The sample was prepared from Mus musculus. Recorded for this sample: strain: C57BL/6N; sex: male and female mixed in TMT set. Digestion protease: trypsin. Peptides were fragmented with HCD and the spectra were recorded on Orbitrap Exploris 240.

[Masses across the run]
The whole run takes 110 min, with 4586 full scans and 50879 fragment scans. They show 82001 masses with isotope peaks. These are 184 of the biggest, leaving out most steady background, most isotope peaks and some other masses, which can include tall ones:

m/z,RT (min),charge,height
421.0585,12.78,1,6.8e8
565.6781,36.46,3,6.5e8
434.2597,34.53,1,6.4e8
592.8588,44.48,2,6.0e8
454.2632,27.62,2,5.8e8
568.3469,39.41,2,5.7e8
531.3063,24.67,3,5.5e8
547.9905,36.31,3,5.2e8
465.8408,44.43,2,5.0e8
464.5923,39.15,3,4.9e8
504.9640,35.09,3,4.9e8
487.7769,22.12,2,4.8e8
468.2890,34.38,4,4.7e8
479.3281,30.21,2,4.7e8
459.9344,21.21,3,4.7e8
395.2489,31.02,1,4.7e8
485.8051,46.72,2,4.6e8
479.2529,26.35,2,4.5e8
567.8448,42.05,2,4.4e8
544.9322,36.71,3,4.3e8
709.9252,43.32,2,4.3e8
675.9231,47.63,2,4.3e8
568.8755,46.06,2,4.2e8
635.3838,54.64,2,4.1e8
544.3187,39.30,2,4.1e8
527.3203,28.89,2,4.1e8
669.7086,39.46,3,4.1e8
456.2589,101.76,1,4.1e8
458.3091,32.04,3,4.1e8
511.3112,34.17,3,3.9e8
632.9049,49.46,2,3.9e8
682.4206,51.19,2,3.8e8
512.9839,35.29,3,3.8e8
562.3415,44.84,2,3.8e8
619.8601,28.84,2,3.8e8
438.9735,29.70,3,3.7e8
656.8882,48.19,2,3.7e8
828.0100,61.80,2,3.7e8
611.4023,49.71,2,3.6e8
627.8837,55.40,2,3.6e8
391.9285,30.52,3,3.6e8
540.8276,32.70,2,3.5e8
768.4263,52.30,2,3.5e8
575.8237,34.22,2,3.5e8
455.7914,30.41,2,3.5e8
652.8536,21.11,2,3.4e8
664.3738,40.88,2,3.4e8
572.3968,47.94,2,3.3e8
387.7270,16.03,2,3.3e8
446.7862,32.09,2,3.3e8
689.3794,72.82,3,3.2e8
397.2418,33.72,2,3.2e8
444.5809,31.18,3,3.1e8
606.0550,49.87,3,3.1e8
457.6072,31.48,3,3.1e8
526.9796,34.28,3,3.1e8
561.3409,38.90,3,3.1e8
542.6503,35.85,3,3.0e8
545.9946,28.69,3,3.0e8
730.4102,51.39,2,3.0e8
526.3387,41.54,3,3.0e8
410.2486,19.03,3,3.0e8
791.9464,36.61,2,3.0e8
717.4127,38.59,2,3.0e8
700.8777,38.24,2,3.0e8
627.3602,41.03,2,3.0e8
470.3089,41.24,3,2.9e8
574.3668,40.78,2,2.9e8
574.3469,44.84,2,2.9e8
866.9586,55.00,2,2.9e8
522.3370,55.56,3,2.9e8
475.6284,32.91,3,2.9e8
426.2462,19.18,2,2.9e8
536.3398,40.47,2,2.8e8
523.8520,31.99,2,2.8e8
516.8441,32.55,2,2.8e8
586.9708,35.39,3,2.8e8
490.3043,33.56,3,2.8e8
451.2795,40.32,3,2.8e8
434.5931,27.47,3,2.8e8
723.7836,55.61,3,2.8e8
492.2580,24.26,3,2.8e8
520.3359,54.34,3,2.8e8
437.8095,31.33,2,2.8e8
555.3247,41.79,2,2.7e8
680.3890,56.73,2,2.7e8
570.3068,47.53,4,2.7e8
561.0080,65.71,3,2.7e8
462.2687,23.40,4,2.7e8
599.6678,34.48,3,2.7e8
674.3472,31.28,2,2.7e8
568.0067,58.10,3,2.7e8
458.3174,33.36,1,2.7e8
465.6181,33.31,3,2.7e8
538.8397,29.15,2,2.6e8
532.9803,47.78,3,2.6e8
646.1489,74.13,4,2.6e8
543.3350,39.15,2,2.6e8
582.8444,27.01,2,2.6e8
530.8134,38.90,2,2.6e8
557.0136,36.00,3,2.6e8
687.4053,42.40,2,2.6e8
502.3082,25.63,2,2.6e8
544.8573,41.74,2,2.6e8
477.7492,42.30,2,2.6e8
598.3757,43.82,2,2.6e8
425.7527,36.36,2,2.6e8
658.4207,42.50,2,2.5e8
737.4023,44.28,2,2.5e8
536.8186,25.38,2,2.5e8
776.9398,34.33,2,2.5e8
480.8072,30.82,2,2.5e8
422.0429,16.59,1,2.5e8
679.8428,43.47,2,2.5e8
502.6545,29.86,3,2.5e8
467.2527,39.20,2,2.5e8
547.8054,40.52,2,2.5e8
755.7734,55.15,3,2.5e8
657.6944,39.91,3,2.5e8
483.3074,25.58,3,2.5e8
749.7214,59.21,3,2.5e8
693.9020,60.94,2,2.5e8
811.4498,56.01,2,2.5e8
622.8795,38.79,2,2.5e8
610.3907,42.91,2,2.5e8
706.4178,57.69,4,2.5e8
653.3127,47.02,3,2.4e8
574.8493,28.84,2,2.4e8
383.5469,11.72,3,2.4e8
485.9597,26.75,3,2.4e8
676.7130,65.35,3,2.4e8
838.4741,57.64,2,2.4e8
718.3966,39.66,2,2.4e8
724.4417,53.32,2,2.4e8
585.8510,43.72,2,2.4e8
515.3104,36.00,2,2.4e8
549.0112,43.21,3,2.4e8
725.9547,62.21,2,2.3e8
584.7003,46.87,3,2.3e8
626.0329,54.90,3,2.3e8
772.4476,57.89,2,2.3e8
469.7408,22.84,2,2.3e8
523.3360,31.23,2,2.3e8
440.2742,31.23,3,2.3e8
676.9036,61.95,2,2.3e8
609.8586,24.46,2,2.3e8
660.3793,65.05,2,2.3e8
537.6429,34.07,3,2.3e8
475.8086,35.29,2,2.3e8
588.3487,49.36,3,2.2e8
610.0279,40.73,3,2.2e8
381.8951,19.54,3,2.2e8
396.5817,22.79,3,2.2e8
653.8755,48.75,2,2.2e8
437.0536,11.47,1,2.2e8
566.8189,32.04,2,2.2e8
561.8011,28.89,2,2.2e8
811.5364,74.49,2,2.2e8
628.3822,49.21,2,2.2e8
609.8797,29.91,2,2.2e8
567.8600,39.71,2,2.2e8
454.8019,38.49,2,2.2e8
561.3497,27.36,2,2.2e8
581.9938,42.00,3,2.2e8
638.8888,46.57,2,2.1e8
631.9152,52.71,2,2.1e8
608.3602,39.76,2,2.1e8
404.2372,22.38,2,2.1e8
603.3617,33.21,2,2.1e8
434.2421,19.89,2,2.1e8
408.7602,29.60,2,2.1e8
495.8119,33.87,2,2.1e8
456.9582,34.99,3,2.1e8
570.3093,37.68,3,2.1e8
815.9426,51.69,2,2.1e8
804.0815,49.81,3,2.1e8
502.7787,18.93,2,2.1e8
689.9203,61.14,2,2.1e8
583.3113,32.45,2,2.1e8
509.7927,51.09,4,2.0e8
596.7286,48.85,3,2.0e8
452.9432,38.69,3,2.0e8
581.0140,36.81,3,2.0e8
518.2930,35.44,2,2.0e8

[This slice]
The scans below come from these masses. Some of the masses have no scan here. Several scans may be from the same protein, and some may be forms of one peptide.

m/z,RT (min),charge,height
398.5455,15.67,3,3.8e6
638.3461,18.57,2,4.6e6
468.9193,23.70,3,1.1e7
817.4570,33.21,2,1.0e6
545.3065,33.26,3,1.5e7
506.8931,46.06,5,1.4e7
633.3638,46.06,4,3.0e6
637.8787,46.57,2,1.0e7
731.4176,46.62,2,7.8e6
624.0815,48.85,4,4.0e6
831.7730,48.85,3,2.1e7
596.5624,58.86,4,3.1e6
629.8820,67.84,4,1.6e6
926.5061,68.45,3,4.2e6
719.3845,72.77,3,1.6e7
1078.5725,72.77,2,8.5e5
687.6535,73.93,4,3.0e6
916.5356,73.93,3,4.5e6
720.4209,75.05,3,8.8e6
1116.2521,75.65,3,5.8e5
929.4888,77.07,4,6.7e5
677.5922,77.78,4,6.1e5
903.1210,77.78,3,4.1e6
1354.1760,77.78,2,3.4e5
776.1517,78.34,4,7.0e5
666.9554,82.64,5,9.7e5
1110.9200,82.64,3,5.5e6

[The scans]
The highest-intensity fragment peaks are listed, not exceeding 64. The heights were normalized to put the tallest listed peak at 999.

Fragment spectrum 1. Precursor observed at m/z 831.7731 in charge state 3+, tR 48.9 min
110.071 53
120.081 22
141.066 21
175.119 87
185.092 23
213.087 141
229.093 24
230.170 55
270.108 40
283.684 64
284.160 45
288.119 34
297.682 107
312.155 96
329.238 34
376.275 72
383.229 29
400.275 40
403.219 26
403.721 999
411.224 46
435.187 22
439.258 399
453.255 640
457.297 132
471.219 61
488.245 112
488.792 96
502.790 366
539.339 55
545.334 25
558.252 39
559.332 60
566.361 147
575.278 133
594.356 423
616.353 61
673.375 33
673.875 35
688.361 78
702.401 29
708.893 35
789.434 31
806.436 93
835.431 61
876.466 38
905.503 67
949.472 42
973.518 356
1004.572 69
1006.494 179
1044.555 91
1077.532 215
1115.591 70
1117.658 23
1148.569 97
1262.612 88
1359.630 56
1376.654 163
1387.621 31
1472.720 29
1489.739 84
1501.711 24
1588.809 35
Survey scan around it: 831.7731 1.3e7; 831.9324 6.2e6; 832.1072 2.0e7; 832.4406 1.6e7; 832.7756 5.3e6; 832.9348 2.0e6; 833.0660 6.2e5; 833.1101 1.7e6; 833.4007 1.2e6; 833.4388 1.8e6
Best hit: [TMT6plex]-VAGHPDVVINNAAGNFISPSER
Probability: 99%
Protein: 2,4-dienoyl-CoA reductase [(3E)-enoyl-CoA-producing], mitochondrial (Decr1, Q9CQ62)
Fragment ions:
imm. H	110.071
imm. F	120.081
y1	175.119
int SP	185.092
int PD	213.087
int NN	229.093
tag ion	230.170
b4^2	297.682
int PDV	312.155
b1	329.238
b2	400.275
b6^2	403.721
int PDVV	411.224
b7^2	453.255
b3	457.297
y4-NH3	471.219
y4	488.245
b8^2	502.790
y5-NH3	558.252
b9^2	559.332
a4	566.361
y5	575.278
b4	594.356
b10^2	616.353
b11^2	673.375
b11^2 13C	673.875
y6	688.361
b12^2	708.893
b6	806.436
y7	835.431
b7	905.503
y8	949.472
b8	1004.572
y9	1006.494
y10	1077.532
b9	1117.658
y11	1148.569
y12	1262.612
y13-NH3	1359.630
y13	1376.654
y14-NH3	1472.720
y14	1489.739
y15	1588.809

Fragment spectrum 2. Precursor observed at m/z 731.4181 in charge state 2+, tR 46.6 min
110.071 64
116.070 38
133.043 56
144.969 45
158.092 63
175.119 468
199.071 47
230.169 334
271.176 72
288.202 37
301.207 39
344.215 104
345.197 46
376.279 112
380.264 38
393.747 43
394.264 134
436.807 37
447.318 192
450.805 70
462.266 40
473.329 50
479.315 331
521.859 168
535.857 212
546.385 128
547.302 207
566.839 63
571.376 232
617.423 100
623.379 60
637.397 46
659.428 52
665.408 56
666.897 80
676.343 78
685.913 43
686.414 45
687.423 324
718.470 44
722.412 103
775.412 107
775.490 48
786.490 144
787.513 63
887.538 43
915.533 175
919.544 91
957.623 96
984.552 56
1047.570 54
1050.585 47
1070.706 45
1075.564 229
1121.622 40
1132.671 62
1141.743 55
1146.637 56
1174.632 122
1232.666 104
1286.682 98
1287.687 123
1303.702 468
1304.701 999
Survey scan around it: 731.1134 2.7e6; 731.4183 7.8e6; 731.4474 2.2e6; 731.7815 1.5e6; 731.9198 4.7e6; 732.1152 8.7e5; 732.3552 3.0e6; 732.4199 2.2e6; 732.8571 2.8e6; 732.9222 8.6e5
Best hit: [Acetyl]-SSIK[TMT6plex]VEC[Carbamidomethyl]VLR
Probability: 99%
Protein: Regucalcin (Rgn, Q64374)
Fragment ions:
imm. C(cam)	133.043
y1-NH3	158.092
y1	175.119
b2-H2O	199.071
tag ion	230.169
y2-NH3	271.176
y2	288.202
b5^2	393.747
y4	547.302
y7^2	566.839
y8^2	623.379
a4	659.428
y9^2	666.897
y5	676.343
b4	687.423
precursor-H2O^2	722.412
y6	775.412
b5	786.490
a6	887.538
b6	915.533
a7	1047.570
b7	1075.564
y7	1132.671
a8	1146.637
b8	1174.632

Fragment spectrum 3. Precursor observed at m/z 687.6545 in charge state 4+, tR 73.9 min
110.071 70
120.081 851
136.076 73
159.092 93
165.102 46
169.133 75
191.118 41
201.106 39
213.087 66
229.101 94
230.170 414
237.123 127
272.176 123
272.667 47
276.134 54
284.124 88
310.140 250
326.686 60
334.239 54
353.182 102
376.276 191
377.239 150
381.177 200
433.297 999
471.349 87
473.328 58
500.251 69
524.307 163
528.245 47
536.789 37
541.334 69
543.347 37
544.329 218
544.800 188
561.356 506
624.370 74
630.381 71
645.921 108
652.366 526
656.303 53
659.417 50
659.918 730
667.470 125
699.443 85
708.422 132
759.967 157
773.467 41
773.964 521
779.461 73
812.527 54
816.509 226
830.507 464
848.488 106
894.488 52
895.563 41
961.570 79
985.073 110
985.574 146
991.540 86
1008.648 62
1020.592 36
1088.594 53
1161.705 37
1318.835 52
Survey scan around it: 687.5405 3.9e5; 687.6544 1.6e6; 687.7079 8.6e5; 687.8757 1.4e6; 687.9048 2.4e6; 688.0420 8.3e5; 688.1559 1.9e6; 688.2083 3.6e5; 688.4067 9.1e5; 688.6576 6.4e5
Best hit: [TMT6plex]-FFQPVLK[TMT6plex]PMLPPDAFQGK[TMT6plex]
Probability: 99%
Protein: 2,4-dienoyl-CoA reductase [(3E)-enoyl-CoA-producing], mitochondrial (Decr1, Q9CQ62)
Fragment ions:
imm. F	120.081
int PM-CO	201.106
int PD	213.087
int PM	229.101
tag ion	230.170
y3-NH3^2	272.667
int FQ	276.134
int PDA	284.124
int PPD	310.140
y1	376.276
b1	377.239
int PPDA	381.177
y2	433.297
int LK[TMT6plex]	471.349
b2	524.307
int PPDAF	528.245
y3-H2O	543.347
y3-NH3	544.329
y8^2	544.800
y3	561.356
a3	624.370
b3	652.366
int PPDAFQ	656.303
b7^2	659.918
int PVLK[TMT6plex]	667.470
b8-H2O^2	699.443
y4	708.422
b9^2	773.964
y5	779.461
b10^2	830.507
b5	848.488
y6	894.488
int PVLK[TMT6plex]PM	895.563
b6	961.570
b13^2	985.073
b13^2 13C	985.574
y7	991.540
b14^2	1020.592
y8	1088.594
b7	1318.835

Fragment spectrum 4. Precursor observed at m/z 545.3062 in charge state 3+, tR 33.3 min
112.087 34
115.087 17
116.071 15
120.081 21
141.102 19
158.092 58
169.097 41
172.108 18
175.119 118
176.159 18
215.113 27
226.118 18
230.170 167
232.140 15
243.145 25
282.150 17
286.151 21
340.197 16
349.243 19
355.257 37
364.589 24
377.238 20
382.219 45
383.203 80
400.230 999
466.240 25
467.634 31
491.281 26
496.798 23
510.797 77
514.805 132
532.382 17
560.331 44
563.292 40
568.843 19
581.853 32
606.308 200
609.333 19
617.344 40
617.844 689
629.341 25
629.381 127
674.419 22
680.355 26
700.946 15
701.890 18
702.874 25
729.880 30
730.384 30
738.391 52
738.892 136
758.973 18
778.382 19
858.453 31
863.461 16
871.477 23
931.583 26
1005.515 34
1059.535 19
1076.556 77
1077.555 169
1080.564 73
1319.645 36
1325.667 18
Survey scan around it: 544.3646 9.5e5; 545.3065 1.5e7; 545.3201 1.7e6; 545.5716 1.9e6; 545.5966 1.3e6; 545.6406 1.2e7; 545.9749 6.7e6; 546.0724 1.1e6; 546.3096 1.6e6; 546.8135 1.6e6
Best hit: [TMT6plex]-FNDGK[TMT6plex]VDPAGR
Probability: 99%
Protein: Regucalcin (Rgn, Q64374)
Fragment ions:
imm. R-NH3	112.087
imm. F	120.081
int PA-CO	141.102
y1-NH3	158.092
int PA	169.097
y1	175.119
y2-NH3	215.113
int PAG	226.118
tag ion	230.170
y2	232.140
y3-NH3	286.151
a1	349.243
b1	377.238
y4-H2O	382.219
y4-NH3	383.203
y4	400.230
b2	491.281
b5^2	510.797
y8^2	514.805
b6^2	560.331
b3	606.308
b7-NH3^2	609.333
b7^2	617.844
y10^2	629.341
int DGK[TMT6plex]V	629.381
b9^2	701.890

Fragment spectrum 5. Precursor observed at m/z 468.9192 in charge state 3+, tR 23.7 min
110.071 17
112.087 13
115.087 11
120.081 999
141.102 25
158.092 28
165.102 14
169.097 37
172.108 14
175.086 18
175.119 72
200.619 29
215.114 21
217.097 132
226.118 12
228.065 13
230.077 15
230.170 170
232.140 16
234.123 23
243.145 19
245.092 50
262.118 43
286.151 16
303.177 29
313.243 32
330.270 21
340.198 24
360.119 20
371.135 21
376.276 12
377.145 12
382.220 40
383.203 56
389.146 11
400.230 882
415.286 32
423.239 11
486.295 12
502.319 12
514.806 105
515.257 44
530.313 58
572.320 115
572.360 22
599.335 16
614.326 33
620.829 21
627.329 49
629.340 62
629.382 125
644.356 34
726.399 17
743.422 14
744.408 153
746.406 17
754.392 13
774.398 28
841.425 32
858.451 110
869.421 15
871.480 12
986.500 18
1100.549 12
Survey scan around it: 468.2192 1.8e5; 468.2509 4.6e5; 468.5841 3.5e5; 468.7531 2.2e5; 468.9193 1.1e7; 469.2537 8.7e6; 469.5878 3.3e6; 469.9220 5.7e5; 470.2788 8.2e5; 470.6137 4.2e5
Compared with scan 4, the neutral mass is about 229.16 Da lighter. Recurring here: scan 4's y1, y2, y4, y8^2 and y10^2. Moved by the same mass: scan 4's b2 to 262.118, b3 to 377.145.
Best hit: FNDGK[TMT6plex]VDPAGR
Probability: 99%
Protein: Regucalcin (Rgn, Q64374)
Fragment ions:
imm. R-NH3	112.087
imm. F	120.081
int PA-CO	141.102
y1-NH3	158.092
int PA	169.097
y1	175.119
y4^2	200.619
y2-NH3	215.114
int PAG	226.118
int ND	230.077
tag ion	230.170
y2	232.140
a2	234.123
b2-NH3	245.092
b2	262.118
y3-NH3	286.151
y3	303.177
b3-NH3	360.119
b3	377.145
y4-H2O	382.220
y4-NH3	383.203
y4	400.230
int GK[TMT6plex]	415.286
y7^2	486.295
y8^2	514.806
y5	515.257
int DGK[TMT6plex]	530.313
y9^2	572.320
int K[TMT6plex]VD	572.360
y6	614.326
y10-NH3^2	620.829
y10^2	629.340
int DGK[TMT6plex]V	629.382
int NDGK[TMT6plex]	644.356
b5-NH3	774.398

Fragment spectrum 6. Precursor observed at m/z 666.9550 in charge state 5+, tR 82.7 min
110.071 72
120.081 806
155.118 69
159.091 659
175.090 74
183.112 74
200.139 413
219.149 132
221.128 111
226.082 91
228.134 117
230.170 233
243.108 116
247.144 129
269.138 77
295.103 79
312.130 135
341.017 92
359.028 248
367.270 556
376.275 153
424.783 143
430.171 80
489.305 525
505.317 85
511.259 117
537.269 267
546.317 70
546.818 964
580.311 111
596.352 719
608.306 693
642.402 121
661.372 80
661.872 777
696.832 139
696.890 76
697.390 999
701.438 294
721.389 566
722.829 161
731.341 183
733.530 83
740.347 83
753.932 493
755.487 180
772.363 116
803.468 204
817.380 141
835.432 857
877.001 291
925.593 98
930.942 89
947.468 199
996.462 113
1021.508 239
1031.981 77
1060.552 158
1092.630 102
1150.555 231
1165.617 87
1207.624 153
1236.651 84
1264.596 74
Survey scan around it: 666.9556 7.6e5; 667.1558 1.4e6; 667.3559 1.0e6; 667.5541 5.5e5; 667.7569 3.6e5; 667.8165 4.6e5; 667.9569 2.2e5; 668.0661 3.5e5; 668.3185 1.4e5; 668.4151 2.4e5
Best hit: [TMT6plex]-FC[Carbamidomethyl]ALNWENQSVFVLAMVDEDK[TMT6plex]K[TMT6plex]
Probability: 99%
Protein: Regucalcin (Rgn, Q64374)
Fragment ions:
imm. F	120.081
imm. W	159.091
int LN-CO	200.139
int VF-CO	219.149
int LN	228.134
tag ion	230.170
int NQ	243.108
int VF	247.144
y2^2	367.270
y1	376.275
y3^2	424.783
int NWE	430.171
y4^2	489.305
b2	537.269
y5^2	546.818
a3	580.311
y6^2	596.352
b3	608.306
y7^2	661.872
y8^2	697.390
b4	721.389
y2	733.530
y9^2	753.932
y10^2	803.468
b5	835.432
y11^2	877.001
b6	1021.508
y5	1092.630
b7	1150.555
b8	1264.596
Likely co-fragmented peptide: [TMT6plex]-DLAILLGM[Oxidation]LDPVEK[TMT6plex]/3 at m/z 667.73, with y2 505.317, b4 642.402, y4 701.438, b5 755.487, b7 925.593

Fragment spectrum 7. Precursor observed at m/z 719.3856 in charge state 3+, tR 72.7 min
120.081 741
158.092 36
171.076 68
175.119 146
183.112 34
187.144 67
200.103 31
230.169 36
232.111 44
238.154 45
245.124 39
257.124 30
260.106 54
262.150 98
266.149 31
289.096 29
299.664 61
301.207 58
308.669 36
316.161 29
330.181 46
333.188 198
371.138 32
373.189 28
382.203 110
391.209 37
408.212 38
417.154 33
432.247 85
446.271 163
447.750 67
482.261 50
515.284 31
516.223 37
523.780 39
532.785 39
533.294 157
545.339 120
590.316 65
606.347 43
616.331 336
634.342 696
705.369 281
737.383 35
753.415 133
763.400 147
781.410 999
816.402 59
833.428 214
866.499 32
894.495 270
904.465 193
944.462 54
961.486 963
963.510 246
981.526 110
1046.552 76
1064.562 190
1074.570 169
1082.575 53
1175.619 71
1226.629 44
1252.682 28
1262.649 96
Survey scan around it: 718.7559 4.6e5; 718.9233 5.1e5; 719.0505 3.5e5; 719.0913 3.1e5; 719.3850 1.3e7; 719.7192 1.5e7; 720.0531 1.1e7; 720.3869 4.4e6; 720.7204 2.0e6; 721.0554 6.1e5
Best hit: [TMT6plex]-AMTTFLSTLGAQC[Carbamidomethyl]VIASR
Probability: 99%
Protein: 2,4-dienoyl-CoA reductase [(3E)-enoyl-CoA-producing], mitochondrial (Decr1, Q9CQ62)
Fragment ions:
imm. F	120.081
y1-NH3	158.092
y1	175.119
int AQ	200.103
tag ion	230.169
int C[Carbamidomethyl]V-CO	232.111
y2-NH3	245.124
int GAQ	257.124
int C[Carbamidomethyl]V	260.106
y2	262.150
int QC[Carbamidomethyl]	289.096
b1	301.207
y3-NH3	316.161
y3	333.188
int C[Carbamidomethyl]VI	373.189
y7-H2O^2	408.212
int GAQC[Carbamidomethyl]	417.154
b2	432.247
y4	446.271
b3-H2O	515.284
b3	533.294
y5	545.339
a4	606.347
b4-H2O	616.331
b4	634.342
y6	705.369
a5	753.415
b5-H2O	763.400
b5	781.410
y7-NH3	816.402
y7	833.428
a6	866.499
b6	894.495
y8	904.465
y9-NH3	944.462
y9	961.486
b7-H2O	963.510
b7	981.526
b8-H2O	1064.562
y10	1074.570
b8	1082.575
y11	1175.619
b10	1252.682
y12	1262.649

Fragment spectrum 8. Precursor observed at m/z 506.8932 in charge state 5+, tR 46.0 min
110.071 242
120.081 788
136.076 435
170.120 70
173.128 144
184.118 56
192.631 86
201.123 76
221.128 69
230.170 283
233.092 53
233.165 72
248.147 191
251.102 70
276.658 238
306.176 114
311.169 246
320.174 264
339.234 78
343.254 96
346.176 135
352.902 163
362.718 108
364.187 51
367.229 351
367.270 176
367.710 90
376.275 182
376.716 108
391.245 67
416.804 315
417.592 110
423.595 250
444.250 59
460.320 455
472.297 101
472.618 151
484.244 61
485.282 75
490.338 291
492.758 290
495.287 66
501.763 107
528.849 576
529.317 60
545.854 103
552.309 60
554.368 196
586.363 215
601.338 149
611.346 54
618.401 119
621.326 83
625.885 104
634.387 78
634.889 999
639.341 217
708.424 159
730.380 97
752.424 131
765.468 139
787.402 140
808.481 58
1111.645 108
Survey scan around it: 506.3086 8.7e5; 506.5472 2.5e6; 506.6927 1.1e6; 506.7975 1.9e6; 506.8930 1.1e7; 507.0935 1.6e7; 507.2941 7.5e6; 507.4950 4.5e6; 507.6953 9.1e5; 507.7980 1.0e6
Best hit: [TMT6plex]-HQGSLYSLFPDHSVK[TMT6plex]K[TMT6plex]
Probability: 99%
Protein: Regucalcin (Rgn, Q64374)
Fragment ions:
imm. H	110.071
imm. F	120.081
imm. Y	136.076
int SL-CO	173.128
b1^2	184.118
int SL	201.123
tag ion	230.170
int YS-H2O	233.092
b2^2	248.147
int YS	251.102
b3^2	276.658
b4-H2O^2	311.169
b4^2	320.174
a1	339.234
int SLY-H2O	346.176
y5^3	352.902
int SLY	364.187
b1	367.229
y2^2	367.270
b5-H2O^2	367.710
y1	376.275
b5^2	376.716
y6^3	391.245
y3^2	416.804
y7^3	423.595
y4^2	460.320
y8^3	472.618
b7-H2O^2	492.758
b2	495.287
b7^2	501.763
y5^2	528.849
b3	552.309
y6^2	586.363
a4	611.346
b4-H2O	621.326
y7-H2O^2	625.885
y7^2	634.889
b4	639.341
y8^2	708.424
b5	752.424
y10^2	808.481

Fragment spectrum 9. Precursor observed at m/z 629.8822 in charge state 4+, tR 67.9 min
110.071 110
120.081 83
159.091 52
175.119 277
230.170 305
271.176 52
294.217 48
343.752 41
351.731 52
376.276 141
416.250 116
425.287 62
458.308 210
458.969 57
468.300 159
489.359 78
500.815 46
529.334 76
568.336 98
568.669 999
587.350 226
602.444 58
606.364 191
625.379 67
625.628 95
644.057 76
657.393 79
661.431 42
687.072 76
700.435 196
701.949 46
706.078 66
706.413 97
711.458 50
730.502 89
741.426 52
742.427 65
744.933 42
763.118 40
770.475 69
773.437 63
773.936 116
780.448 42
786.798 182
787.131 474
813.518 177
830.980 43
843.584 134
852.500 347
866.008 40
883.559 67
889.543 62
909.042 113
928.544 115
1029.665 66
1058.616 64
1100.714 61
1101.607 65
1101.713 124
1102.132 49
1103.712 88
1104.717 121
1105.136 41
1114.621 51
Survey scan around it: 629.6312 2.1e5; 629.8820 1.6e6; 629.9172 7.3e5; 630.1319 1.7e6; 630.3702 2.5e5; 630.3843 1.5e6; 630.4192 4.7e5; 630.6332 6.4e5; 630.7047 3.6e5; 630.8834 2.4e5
Best hit: [TMT6plex]-K[TMT6plex]VTK[TMT6plex]EEWDIIEGLIR
Probability: 99%
Protein: 2,4-dienoyl-CoA reductase [(3E)-enoyl-CoA-producing], mitochondrial (Decr1, Q9CQ62)
Fragment ions:
imm. W	159.091
y1	175.119
tag ion	230.170
y2-NH3	271.176
b1^2	294.217
b2^2	343.752
b5^3	425.287
y4	458.308
b6^3	468.300
b8^3	568.669
y5	587.350
b9^3	606.364
precursor-H2O^4	625.379
precursor-NH3^4	625.628
b10^3	644.057
b11^3	687.072
y6	700.435
b6^2	701.949
b12^3	706.078
b12^3 13C	706.413
y7	813.518
b8^2	852.500
b9^2	909.042
y8	928.544
b12^2	1058.616
y9	1114.621

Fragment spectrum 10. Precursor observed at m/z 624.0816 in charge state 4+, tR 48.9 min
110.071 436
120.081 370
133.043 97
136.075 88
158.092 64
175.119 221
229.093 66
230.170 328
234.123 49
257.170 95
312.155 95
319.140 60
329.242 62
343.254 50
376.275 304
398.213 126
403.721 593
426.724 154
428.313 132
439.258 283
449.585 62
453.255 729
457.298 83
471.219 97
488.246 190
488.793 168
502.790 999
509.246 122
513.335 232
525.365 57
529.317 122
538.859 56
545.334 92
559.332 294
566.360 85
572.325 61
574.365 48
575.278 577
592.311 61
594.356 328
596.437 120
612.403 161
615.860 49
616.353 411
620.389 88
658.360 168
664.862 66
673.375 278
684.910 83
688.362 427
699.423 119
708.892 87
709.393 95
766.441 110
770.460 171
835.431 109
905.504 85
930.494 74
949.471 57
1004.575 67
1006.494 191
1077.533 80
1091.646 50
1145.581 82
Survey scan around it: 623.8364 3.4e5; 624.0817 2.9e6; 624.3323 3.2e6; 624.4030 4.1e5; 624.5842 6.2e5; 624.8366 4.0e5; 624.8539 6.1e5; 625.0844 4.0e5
The same neutral mass as scan 1, at another charge and at about the same time. The peaks in common include scan 1's y1, y4, y5, y6, y7, y8, y9 and y10.
Best hit: [TMT6plex]-VAGHPDVVINNAAGNFISPSER
Probability: 99%
Protein: 2,4-dienoyl-CoA reductase [(3E)-enoyl-CoA-producing], mitochondrial (Decr1, Q9CQ62)
Fragment ions:
imm. H	110.071
imm. F	120.081
y1-NH3	158.092
y1	175.119
int NN	229.093
tag ion	230.170
int PDV	312.155
int GNF	319.140
b1	329.242
b6^2	403.721
b7^2	453.255
b3	457.298
y4-NH3	471.219
y4	488.246
b8^2	502.790
b9^2	559.332
a4	566.360
y5	575.278
b4	594.356
b10^2	616.353
b11-NH3^2	664.862
b11^2	673.375
y6	688.362
b12^2	708.892
b12^2 13C	709.393
y7	835.431
b7	905.504
y8	949.471
b8	1004.575
y9	1006.494
y10	1077.533

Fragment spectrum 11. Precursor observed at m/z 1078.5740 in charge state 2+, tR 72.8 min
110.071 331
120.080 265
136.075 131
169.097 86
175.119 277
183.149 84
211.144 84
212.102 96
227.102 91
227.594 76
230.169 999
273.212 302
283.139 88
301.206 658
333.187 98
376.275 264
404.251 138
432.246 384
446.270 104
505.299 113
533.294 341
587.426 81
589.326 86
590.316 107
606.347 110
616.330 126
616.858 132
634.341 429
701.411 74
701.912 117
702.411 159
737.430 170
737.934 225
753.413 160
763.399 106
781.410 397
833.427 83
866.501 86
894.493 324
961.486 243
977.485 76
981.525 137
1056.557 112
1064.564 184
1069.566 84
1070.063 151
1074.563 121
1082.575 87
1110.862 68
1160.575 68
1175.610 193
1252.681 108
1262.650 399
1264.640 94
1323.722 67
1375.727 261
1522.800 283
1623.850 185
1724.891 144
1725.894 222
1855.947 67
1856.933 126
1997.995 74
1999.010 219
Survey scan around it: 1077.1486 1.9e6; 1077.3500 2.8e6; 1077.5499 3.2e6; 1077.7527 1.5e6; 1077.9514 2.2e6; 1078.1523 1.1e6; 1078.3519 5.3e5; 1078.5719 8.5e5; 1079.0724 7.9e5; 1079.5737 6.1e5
Same neutral mass as scan 7, at another charge and at about the same time. The peaks in common include scan 7's y1, y3, y4, y7, y9, y10, y11 and y12.
Best hit: [TMT6plex]-AMTTFLSTLGAQC[Carbamidomethyl]VIASR
Probability: 99%
Protein: 2,4-dienoyl-CoA reductase [(3E)-enoyl-CoA-producing], mitochondrial (Decr1, Q9CQ62)
Fragment ions:
imm. F	120.080
y1	175.119
tag ion	230.169
a1	273.212
b1	301.206
y3	333.187
a2	404.251
b2	432.246
y4	446.270
a3	505.299
b3	533.294
a4	606.347
b4-H2O	616.330
b4	634.341
a5	753.413
b5-H2O	763.399
b5	781.410
y7	833.427
a6	866.501
b6	894.493
y9	961.486
b7	981.525
y10-H2O	1056.557
b8-H2O	1064.564
precursor-H2O^2	1069.566
precursor-NH3^2	1070.063
y10	1074.563
b8	1082.575
y11	1175.610
b10	1252.681
y12	1262.650
b11	1323.722
y13	1375.727
y14	1522.800
y15	1623.850
y16	1724.891
y16 13C	1725.894
y17	1855.947

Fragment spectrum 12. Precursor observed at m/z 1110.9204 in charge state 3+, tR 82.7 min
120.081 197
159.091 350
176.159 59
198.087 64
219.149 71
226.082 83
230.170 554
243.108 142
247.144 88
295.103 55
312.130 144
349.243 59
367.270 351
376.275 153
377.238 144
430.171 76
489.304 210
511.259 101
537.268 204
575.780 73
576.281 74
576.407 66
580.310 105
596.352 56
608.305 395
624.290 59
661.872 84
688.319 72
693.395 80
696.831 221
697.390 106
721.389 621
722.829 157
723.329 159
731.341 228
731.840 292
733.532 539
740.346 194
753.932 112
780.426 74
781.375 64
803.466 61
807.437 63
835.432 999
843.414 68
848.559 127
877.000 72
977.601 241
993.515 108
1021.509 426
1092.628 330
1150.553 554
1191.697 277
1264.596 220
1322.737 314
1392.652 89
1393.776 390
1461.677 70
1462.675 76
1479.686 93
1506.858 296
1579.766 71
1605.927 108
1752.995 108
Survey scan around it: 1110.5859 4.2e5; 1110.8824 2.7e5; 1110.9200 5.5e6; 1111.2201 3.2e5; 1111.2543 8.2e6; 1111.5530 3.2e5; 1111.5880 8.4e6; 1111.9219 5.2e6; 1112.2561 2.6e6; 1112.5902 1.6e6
The same neutral mass as scan 6, at another charge and at about the same time. Recurring here: scan 6's y4^2, y5, y6^2, y7^2, y8^2, y9^2, y10^2 and y11^2.
Best hit: [TMT6plex]-FC[Carbamidomethyl]ALNWENQSVFVLAMVDEDK[TMT6plex]K[TMT6plex]
Probability: 99%
Protein: Regucalcin (Rgn, Q64374)
Fragment ions:
imm. F	120.081
imm. W	159.091
int VF-CO	219.149
tag ion	230.170
int NQ	243.108
int VF	247.144
a1	349.243
y2^2	367.270
y1	376.275
b1	377.238
int NWE	430.171
y4^2	489.304
b2	537.268
a3	580.310
y6^2	596.352
b3	608.305
y7^2	661.872
a4	693.395
y8^2	697.390
b4	721.389
y2	733.532
y9^2	753.932
y10^2	803.466
a5	807.437
b5	835.432
y3	848.559
y11^2	877.000
y4	977.601
a6	993.515
b6	1021.509
y5	1092.628
b7	1150.553
y6	1191.697
b8	1264.596
y7	1322.737
b9	1392.652
y8	1393.776
b10-H2O	1461.677
b10-H2O 13C	1462.675
b10	1479.686
y9	1506.858
y10	1605.927
y11	1752.995

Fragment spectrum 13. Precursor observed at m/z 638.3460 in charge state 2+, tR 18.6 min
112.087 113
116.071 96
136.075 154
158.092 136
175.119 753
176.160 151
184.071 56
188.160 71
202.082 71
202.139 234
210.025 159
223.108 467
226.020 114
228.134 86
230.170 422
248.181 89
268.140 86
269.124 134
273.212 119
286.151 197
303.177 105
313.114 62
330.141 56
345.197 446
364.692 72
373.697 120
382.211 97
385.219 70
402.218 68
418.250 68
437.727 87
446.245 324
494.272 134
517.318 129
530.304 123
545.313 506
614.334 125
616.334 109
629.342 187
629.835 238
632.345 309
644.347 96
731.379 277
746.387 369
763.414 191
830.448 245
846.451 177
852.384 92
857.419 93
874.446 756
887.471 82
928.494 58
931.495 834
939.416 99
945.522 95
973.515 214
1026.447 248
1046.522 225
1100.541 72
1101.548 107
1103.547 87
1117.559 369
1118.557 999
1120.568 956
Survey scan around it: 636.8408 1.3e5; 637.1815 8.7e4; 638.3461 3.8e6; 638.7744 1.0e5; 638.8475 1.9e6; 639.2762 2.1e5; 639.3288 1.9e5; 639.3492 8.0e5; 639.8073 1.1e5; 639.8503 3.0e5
Best hit: [TMT6plex]-DTVSNQVQR
Probability: 99%
Protein: Regucalcin (Rgn, Q64374)
Fragment ions:
imm. R-NH3	112.087
y1-NH3	158.092
y1	175.119
int SN-H2O	184.071
int SN	202.082
int QV	228.134
tag ion	230.170
y2-NH3	286.151
y2	303.177
int SNQ	330.141
b1	345.197
y3-NH3	385.219
a2	418.250
b2	446.245
a3	517.318
y4	530.304
b3	545.313
b4-H2O	614.334
precursor-H2O^2	629.342
precursor-NH3^2	629.835
b4	632.345
y5	644.347
y6	731.379
b5	746.387
y7	830.448
a6	846.451
b6-NH3	857.419
b6	874.446
y8	931.495
a7	945.522
b7	973.515

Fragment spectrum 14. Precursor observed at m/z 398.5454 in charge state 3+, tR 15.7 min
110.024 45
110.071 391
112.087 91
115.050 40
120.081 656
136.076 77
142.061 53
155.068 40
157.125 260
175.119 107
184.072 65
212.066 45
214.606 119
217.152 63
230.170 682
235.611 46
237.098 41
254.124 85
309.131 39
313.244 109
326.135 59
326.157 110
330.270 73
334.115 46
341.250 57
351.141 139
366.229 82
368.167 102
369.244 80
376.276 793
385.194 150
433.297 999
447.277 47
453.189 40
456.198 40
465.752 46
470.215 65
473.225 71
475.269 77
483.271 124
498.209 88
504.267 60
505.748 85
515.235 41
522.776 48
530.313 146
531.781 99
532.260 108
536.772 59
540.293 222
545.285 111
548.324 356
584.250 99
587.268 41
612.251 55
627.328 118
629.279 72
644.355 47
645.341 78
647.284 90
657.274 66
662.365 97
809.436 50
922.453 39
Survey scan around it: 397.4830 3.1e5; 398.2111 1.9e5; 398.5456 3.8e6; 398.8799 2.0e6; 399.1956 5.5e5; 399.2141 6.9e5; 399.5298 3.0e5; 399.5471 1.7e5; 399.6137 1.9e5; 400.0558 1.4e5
Best hit: NNRFNDGK[TMT6plex]
Probability: 99%
Protein: Regucalcin (Rgn, Q64374)
Fragment ions:
imm. R-NH3	112.087
imm. F	120.081
b2-NH3	212.066
y2^2	217.152
tag ion	230.170
b3-NH3	368.167
y1	376.276
b3	385.194
y2	433.297
y6^2	483.271
a4	504.267
b4-NH3	515.235
y3-H2O	530.313
y7-NH3^2	531.781
b4	532.260
y7^2	540.293
y3	548.324
b5-NH3	629.279
y4-H2O	644.355
y4-NH3	645.341
y4	662.365
y5	809.436

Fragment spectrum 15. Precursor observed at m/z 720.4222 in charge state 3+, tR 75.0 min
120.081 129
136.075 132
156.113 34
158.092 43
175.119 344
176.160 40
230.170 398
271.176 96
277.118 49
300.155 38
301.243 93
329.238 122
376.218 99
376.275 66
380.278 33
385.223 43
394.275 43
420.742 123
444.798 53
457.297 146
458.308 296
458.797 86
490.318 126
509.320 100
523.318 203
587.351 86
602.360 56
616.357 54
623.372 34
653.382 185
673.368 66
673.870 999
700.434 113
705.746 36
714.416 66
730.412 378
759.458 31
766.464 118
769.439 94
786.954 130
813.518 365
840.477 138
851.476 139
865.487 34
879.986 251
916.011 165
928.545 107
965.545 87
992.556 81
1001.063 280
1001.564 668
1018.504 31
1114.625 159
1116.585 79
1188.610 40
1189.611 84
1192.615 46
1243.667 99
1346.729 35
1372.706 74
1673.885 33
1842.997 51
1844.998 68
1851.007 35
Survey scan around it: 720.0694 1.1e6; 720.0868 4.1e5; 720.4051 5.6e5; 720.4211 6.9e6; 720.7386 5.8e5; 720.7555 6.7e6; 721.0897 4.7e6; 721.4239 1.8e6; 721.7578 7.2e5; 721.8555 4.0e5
Relative to scan 9, the neutral mass is about 357.25 Da lighter. The peaks in common include that scan's y1, y4, y5, y6, y7, y8 and y9. Moved by the same mass, divided by the ion's charge: that scan's b6^2 to 523.318 (b5^2 here), b8^2 to 673.870 (b7^2 here), b9^2 to 730.412 (b8^2 here), b12^2 to 879.986 (b11^2 here).
Best hit: [TMT6plex]-VTK[TMT6plex]EEWDIIEGLIR
Probability: 99%
Protein: 2,4-dienoyl-CoA reductase [(3E)-enoyl-CoA-producing], mitochondrial (Decr1, Q9CQ62)
Fragment ions:
y1-NH3	158.092
y1	175.119
tag ion	230.170
y2-NH3	271.176
int IEG	300.155
a1	301.243
b1	329.238
b3^2	394.275
y4	458.308
b4^2	458.797
b5^2	523.318
y5	587.351
b6^2	616.357
b7^2	673.870
y6	700.434
precursor-H2O^3	714.416
b8^2	730.412
b9^2	786.954
y7	813.518
b10^2	851.476
y12^2	865.487
b11^2	879.986
y13^2	916.011
y8	928.545
y9	1114.625
y10	1243.667
b7	1346.729
y11	1372.706
Likely co-fragmented peptide: [TMT6plex]-GGLPSQAFEYILYNK[TMT6plex]/3 at m/z 720.07, with y1 376.275, b3 457.297, y2 490.318, y3 653.382, y4 766.464, b6 769.439, b7 840.477, b9 1116.585

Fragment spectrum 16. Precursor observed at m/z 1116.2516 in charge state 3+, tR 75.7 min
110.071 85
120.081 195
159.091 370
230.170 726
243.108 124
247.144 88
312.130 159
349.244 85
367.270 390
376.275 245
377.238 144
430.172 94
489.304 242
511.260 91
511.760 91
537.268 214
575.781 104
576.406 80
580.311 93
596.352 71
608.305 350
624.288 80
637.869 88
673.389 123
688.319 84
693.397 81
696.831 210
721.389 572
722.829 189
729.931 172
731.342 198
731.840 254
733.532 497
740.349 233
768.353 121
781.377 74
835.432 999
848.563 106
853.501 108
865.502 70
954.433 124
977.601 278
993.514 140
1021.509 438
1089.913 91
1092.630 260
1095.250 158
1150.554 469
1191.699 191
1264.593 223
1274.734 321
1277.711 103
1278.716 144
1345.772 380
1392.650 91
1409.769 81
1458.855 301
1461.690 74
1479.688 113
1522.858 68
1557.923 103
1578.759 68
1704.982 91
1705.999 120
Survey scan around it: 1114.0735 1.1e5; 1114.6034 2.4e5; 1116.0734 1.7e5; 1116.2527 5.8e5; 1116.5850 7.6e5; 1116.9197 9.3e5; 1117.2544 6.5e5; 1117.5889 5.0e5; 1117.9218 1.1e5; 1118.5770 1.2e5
Against scan 12, the neutral mass is about 15.99 Da heavier. Recurring here: that scan's y2, y2^2, y3, y4, y4^2, y5, y6 and y6^2. Moved by the same mass: that scan's y8 to 1409.769, y9 to 1522.858.
Best hit: [TMT6plex]-FC[Carbamidomethyl]ALNWENQSVFVLAM[Oxidation]VDEDK[TMT6plex]K[TMT6plex]
Probability: 99%
Protein: Regucalcin (Rgn, Q64374)
Fragment ions:
imm. F	120.081
imm. W	159.091
tag ion	230.170
int NQ	243.108
int VF	247.144
a1	349.244
y2^2	367.270
y1	376.275
b1	377.238
int NWE	430.172
y4^2	489.304
b2	537.268
a3	580.311
y6^2	596.352
b3	608.305
a4	693.397
b4	721.389
y2	733.532
b5	835.432
y3	848.563
y4	977.601
a6	993.514
b6	1021.509
y5	1092.630
b7	1150.554
y6	1191.699
b8	1264.593
y7-CH4SO	1274.734
y8-CH4SO	1345.772
b9	1392.650
y8	1409.769
y9-CH4SO	1458.855
b10	1479.688
y9	1522.858
y10-CH4SO	1557.923
b11	1578.759
y11-CH4SO	1704.982
y11-CH4SO 13C	1705.999
Likely co-fragmented peptide: [TMT6plex]-YC[Carbamidomethyl]NTWPMAISMLASK[TMT6plex]/2 at m/z 1116.07, with b4 768.353, y6 865.502, b5 954.433, y10 1277.711

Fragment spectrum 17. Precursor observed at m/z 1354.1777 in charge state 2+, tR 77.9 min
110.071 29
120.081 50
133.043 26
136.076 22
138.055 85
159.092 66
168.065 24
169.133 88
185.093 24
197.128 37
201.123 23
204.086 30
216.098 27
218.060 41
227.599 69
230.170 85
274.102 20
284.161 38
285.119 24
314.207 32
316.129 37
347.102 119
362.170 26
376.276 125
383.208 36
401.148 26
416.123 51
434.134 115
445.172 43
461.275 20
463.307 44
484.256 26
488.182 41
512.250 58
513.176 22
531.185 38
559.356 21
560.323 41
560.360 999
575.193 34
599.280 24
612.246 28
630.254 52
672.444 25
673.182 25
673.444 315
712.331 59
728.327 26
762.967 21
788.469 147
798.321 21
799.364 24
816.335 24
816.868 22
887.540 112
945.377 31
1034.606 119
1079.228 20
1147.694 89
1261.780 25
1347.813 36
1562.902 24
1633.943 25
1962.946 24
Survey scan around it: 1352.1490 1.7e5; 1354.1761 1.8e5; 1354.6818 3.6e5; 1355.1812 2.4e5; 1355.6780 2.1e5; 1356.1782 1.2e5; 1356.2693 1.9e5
Best hit: C[Carbamidomethyl]GESPVWEEASQSLLFVDIPSK[TMT6plex]
Probability: 99%
Protein: Regucalcin (Rgn, Q64374)
Fragment ions:
imm. F	120.081
a1	133.043
imm. W	159.092
int PV-CO	169.133
int SP	185.093
int PV	197.128
int SL	201.123
int SQ	216.098
b2	218.060
tag ion	230.170
int GES	274.102
int SPV	284.161
int SLL	314.207
int WE	316.129
b3	347.102
int FVD	362.170
y1	376.276
int PVW	383.208
b4-H2O	416.123
b4	434.134
int WEE	445.172
int SLLF	461.275
y2	463.307
int PVWE	512.250
b5-H2O	513.176
b5	531.185
y3	560.360
b6-H2O	612.246
b6	630.254
y4	673.444
int PVWEEA	712.331
y5	788.469
b7-H2O	798.321
b7	816.335
y6	887.540
b8	945.377
y7	1034.606
y8	1147.694
y10	1347.813
y12	1562.902
y13	1633.943

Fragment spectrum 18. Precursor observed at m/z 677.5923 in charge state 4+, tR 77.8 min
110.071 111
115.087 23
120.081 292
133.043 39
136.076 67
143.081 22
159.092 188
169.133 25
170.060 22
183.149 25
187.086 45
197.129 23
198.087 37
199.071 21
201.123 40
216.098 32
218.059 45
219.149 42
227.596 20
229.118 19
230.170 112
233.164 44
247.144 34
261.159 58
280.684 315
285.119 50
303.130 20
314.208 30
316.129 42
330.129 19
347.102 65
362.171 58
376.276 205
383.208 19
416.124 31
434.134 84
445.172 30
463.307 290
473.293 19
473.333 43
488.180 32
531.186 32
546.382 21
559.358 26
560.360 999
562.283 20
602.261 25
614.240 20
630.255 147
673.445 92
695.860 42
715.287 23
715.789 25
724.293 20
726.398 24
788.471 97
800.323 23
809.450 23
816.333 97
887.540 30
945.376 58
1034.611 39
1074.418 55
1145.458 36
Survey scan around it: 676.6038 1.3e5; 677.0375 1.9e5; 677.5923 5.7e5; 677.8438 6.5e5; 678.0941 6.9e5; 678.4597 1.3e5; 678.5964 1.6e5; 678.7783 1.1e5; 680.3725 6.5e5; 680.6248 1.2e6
The same neutral mass as scan 17, in a different charge state and at about the same time. The peaks in common include that scan's b8, y1, y2, y3, y4, y5, y6 and y7.
Best hit: C[Carbamidomethyl]GESPVWEEASQSLLFVDIPSK[TMT6plex]
Probability: 99%
Protein: Regucalcin (Rgn, Q64374)
Fragment ions:
imm. F	120.081
a1	133.043
imm. W	159.092
int PV-CO	169.133
int PV	197.129
int SQ-H2O	198.087
int SL	201.123
int SQ	216.098
b2	218.059
int FV-CO	219.149
int DI	229.118
tag ion	230.170
int LF-CO	233.164
int FV	247.144
int LF	261.159
y3^2	280.684
int SQS-H2O	285.119
int SQS	303.130
int SLL	314.208
int WE	316.129
int EEA	330.129
b3	347.102
int FVD	362.171
y1	376.276
int PVW	383.208
b4-H2O	416.124
b4	434.134
int WEE	445.172
y2	463.307
b5	531.186
y3	560.360
a6	602.261
b6	630.255
y4	673.445
y5	788.471
b7	816.333
y6	887.540
b8	945.376
y7	1034.611
b9	1074.418
b10	1145.458

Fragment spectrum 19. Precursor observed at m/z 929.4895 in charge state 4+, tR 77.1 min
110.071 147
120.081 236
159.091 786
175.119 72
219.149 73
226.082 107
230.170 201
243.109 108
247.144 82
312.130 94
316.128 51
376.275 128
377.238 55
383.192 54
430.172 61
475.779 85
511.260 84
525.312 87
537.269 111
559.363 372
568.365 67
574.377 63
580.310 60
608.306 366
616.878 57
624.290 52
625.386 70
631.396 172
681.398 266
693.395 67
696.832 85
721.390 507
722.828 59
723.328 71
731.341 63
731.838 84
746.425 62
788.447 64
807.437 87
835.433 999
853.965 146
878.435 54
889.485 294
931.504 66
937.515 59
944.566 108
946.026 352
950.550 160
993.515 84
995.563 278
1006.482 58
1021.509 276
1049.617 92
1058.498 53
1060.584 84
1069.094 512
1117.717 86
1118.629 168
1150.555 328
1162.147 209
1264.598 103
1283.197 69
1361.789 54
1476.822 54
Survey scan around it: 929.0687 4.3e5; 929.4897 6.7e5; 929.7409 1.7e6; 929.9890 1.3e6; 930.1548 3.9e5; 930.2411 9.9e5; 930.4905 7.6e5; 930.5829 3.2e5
Against scan 12, the neutral mass is about 384.19 Da heavier. Recurring here: scan 12's b1, b2, b3, b4, b5, b6, b7 and b8. Shifted by that mass, divided by the ion's charge: that scan's y2 to 1117.717 (y5 here), y2^2 to 559.363 (y5^2 here), y4 to 1361.789 (y7 here), y4^2 to 681.398 (y7^2 here), y5 to 1476.822 (y8 here).
Best hit: [TMT6plex]-FC[Carbamidomethyl]ALNWENQSVFVLAMVDEDK[TMT6plex]K[TMT6plex]NNR
Probability: 99%
Protein: Regucalcin (Rgn, Q64374)
Fragment ions:
imm. F	120.081
imm. W	159.091
y1	175.119
int VF-CO	219.149
tag ion	230.170
int NQ	243.109
int VF	247.144
int WE	316.128
b1	377.238
int NWE	430.172
b2	537.269
y5^2	559.363
a3	580.310
b3	608.306
y6^2	616.878
y7^2	681.398
a4	693.395
b4	721.390
y9^2	788.447
a5	807.437
b5	835.433
y10^2	853.965
y11^2	889.485
y12-NH3^2	937.515
y12^2	946.026
a6	993.515
y13^2	995.563
b6	1021.509
y14-NH3^2	1060.584
y14^2	1069.094
y5	1117.717
y15^2	1118.629
b7	1150.555
y16^2	1162.147
b8	1264.598
y18^2	1283.197
y7	1361.789
y8	1476.822

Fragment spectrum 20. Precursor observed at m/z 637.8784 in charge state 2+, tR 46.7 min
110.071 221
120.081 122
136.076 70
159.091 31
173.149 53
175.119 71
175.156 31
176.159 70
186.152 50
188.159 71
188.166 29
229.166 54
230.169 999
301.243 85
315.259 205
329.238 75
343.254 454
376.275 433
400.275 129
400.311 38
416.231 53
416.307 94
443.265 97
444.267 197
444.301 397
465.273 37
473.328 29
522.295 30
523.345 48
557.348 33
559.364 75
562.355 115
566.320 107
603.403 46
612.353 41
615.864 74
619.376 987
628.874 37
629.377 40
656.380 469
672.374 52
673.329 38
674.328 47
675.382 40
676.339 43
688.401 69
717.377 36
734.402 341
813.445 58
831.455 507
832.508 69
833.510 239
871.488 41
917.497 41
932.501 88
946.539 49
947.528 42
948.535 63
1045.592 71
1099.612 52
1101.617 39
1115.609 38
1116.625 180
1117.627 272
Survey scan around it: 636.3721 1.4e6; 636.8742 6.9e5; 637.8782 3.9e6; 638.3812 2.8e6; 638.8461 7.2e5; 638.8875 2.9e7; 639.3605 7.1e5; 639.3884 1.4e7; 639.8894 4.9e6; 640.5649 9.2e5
Best hit: [TMT6plex]-LTPN[Deamidated]GWK[TMT6plex]
Probability: 99%
Protein: 2,4-dienoyl-CoA reductase [(3E)-enoyl-CoA-producing], mitochondrial (Decr1, Q9CQ62)
Fragment ions:
imm. W	159.091
tag ion	230.169
a1	315.259
b1	343.254
y1	376.275
y5^2	416.231
a2	416.307
b2	444.301
b3-H2O	523.345
y2	562.355
y3	619.376
precursor-H2O^2	628.874
precursor-H2O^2 13C	629.377
b4	656.380
y4-NH3	717.377
y4	734.402
y5	831.455
y6	932.501

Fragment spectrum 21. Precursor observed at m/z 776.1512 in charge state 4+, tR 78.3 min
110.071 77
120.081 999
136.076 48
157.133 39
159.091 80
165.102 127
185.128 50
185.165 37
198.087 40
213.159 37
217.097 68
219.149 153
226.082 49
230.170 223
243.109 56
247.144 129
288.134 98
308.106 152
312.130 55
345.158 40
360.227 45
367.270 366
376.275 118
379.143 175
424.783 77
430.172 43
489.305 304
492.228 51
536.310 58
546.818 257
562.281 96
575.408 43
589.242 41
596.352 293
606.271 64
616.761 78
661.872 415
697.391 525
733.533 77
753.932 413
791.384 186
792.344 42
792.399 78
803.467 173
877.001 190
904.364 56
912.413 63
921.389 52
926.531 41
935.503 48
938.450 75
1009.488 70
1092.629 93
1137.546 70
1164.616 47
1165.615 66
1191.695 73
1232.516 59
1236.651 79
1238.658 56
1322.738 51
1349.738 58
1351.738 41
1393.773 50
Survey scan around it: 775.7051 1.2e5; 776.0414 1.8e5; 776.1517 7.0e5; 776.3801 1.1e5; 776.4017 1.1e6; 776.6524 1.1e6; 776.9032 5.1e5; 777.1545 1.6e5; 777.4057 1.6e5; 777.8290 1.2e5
Compared with scan 6, the neutral mass is about 229.16 Da lighter. Recurring here: that scan's y5, y5^2, y6^2, y7^2, y8^2, y9^2, y10^2 and y11^2. Shifted by that mass: that scan's b2 to 308.106, b3 to 379.143, b4 to 492.228, b5 to 606.271, b6 to 792.344.
Best hit: FC[Carbamidomethyl]ALNWENQSVFVLAMVDEDK[TMT6plex]K[TMT6plex]
Probability: 99%
Protein: Regucalcin (Rgn, Q64374)
Fragment ions:
imm. F	120.081
int AL-CO	157.133
imm. W	159.091
int AL	185.128
int VL-CO	185.165
int VL	213.159
int VF-CO	219.149
tag ion	230.170
int NQ	243.109
int VF	247.144
b2	308.106
int C[Carbamidomethyl]AL	345.158
int FVL	360.227
y2^2	367.270
y1	376.275
b3	379.143
y3^2	424.783
int NWE	430.172
y4^2	489.305
b4	492.228
y5^2	546.818
b5-NH3	589.242
y6^2	596.352
b5	606.271
y7^2	661.872
y8^2	697.391
y2	733.533
y9^2	753.932
b6	792.344
y10^2	803.467
y11^2	877.001
b7-NH3	904.364
b7	921.389
y12^2	926.531
y5	1092.629
y6	1191.695
b10-H2O	1232.516
y7	1322.738
y8	1393.773

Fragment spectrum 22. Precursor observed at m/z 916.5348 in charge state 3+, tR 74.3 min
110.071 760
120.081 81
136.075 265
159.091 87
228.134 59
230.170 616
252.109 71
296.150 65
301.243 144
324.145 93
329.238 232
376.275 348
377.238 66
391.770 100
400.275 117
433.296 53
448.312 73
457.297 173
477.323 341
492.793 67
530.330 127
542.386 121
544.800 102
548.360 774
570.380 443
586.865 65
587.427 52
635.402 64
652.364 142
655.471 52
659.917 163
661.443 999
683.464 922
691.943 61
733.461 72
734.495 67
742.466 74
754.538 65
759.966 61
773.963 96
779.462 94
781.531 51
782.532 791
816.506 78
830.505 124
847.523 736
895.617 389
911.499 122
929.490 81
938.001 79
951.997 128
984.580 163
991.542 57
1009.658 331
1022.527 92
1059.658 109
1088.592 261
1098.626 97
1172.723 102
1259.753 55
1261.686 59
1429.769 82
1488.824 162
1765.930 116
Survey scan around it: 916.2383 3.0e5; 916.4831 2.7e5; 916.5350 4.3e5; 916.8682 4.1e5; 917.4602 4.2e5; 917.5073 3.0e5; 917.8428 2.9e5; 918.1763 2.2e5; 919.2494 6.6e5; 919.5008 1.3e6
Same neutral mass as scan 3, in a different charge state and at about the same time. The peaks in common include scan 3's b9^2, b10^2, y1, y2, y5, y7, y8 and y8^2.
Best hit: [TMT6plex]-FFQPVLK[TMT6plex]PMLPPDAFQGK[TMT6plex]
Probability: 90%
Protein: 2,4-dienoyl-CoA reductase [(3E)-enoyl-CoA-producing], mitochondrial (Decr1, Q9CQ62)
Fragment ions:
imm. F	120.081
tag ion	230.170
y1	376.275
b1	377.238
y2	433.296
y8^2	544.800
b3	652.364
b7^2	659.917
b9^2	773.963
y5	779.462
b10^2	830.505
y7	991.542
y8	1088.592
y11	1429.769
Likely co-fragmented peptide: [TMT6plex]-VAGLLVLNYSNDYNHWLATK[TMT6plex]/3 at m/z 917.17, with b2 400.275, b3 457.297, y2 477.323, y3 548.360, b4 570.380, y4 661.443, b5 683.464, b6 782.532, y5 847.523, b7 895.617, y6 984.580, b8 1009.658, y7 1098.626, b9 1172.723, b10 1259.753, y8 1261.686, b12 1488.824, b14 1765.930

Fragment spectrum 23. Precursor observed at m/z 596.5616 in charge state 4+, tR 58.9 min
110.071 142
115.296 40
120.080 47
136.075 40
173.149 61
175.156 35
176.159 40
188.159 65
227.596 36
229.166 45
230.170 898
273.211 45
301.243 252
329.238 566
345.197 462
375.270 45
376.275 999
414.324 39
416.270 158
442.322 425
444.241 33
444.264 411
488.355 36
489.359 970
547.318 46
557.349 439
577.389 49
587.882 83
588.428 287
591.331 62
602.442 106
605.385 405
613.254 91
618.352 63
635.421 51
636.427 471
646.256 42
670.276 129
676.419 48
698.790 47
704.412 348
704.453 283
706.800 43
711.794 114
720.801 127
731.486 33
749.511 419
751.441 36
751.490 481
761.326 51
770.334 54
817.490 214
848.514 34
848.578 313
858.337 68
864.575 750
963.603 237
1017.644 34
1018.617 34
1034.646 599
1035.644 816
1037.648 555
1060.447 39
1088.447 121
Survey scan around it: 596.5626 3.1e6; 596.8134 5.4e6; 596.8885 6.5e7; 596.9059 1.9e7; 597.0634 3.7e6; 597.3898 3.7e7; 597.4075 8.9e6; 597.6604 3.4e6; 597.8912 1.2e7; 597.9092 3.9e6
Best hit: C[Carbamidomethyl]DVRDPDMVHNTVLELIK[TMT6plex]
Probability: 99%
Protein: 2,4-dienoyl-CoA reductase [(3E)-enoyl-CoA-producing], mitochondrial (Decr1, Q9CQ62)
Fragment ions:
imm. H	110.071
tag ion	230.170
y1	376.275
y2	489.359
y3	602.442
b10^2	613.254
b5	646.256
b11^2	670.276
b12-H2O^2	711.794
b12^2	720.801
y4	731.486
b13-H2O^2	761.326
b13^2	770.334
b7	858.337
a9	1060.447
b9	1088.447

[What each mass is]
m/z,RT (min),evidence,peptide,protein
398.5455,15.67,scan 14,NNRFNDGK[TMT6plex],Rgn
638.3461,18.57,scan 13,[TMT6plex]-DTVSNQVQR,Rgn
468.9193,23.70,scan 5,FNDGK[TMT6plex]VDPAGR,Rgn
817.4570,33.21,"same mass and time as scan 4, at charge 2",[TMT6plex]-FNDGK[TMT6plex]VDPAGR,Rgn
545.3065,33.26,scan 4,[TMT6plex]-FNDGK[TMT6plex]VDPAGR,Rgn
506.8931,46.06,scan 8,[TMT6plex]-HQGSLYSLFPDHSVK[TMT6plex]K[TMT6plex],Rgn
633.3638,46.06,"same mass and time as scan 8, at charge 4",[TMT6plex]-HQGSLYSLFPDHSVK[TMT6plex]K[TMT6plex],Rgn
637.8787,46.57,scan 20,[TMT6plex]-LTPN[Deamidated]GWK[TMT6plex],Decr1
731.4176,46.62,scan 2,[Acetyl]-SSIK[TMT6plex]VEC[Carbamidomethyl]VLR,Rgn
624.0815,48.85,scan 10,[TMT6plex]-VAGHPDVVINNAAGNFISPSER,Decr1
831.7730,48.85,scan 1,[TMT6plex]-VAGHPDVVINNAAGNFISPSER,Decr1
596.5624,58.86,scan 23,C[Carbamidomethyl]DVRDPDMVHNTVLELIK[TMT6plex],Decr1
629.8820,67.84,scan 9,[TMT6plex]-K[TMT6plex]VTK[TMT6plex]EEWDIIEGLIR,Decr1
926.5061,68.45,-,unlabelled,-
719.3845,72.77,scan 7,[TMT6plex]-AMTTFLSTLGAQC[Carbamidomethyl]VIASR,Decr1
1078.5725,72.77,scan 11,[TMT6plex]-AMTTFLSTLGAQC[Carbamidomethyl]VIASR,Decr1
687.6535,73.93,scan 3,[TMT6plex]-FFQPVLK[TMT6plex]PMLPPDAFQGK[TMT6plex],Decr1
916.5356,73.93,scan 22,[TMT6plex]-FFQPVLK[TMT6plex]PMLPPDAFQGK[TMT6plex],Decr1
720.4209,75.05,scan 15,[TMT6plex]-VTK[TMT6plex]EEWDIIEGLIR,Decr1
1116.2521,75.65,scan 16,[TMT6plex]-FC[Carbamidomethyl]ALNWENQSVFVLAM[Oxidation]VDEDK[TMT6plex]K[TMT6plex],Rgn
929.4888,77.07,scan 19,[TMT6plex]-FC[Carbamidomethyl]ALNWENQSVFVLAMVDEDK[TMT6plex]K[TMT6plex]NNR,Rgn
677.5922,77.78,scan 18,C[Carbamidomethyl]GESPVWEEASQSLLFVDIPSK[TMT6plex],Rgn
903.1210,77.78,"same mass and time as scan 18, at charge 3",C[Carbamidomethyl]GESPVWEEASQSLLFVDIPSK[TMT6plex],Rgn
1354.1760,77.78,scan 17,C[Carbamidomethyl]GESPVWEEASQSLLFVDIPSK[TMT6plex],Rgn
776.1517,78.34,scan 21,FC[Carbamidomethyl]ALNWENQSVFVLAMVDEDK[TMT6plex]K[TMT6plex],Rgn
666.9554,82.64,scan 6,[TMT6plex]-FC[Carbamidomethyl]ALNWENQSVFVLAMVDEDK[TMT6plex]K[TMT6plex],Rgn
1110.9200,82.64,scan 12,[TMT6plex]-FC[Carbamidomethyl]ALNWENQSVFVLAMVDEDK[TMT6plex]K[TMT6plex],Rgn

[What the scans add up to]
- Scans 1, 3, 7, 9, 10, 11, 15, 20, 22 and 23: 7 peptides of 2,4-dienoyl-CoA reductase [(3E)-enoyl-CoA-producing], mitochondrial (Decr1, Q9CQ62). These scans cover residues 43-60, 74-91, 116-162 and 316-330 of its 335 residues.
- Scans 2, 4, 5, 6, 8, 12, 13, 14, 16, 17, 18, 19 and 21: 8 peptides of Regucalcin (Rgn, Q64374). These scans cover residues 2-11, 16-37, 43-51, 77-112 and 130-145 of its 299 residues.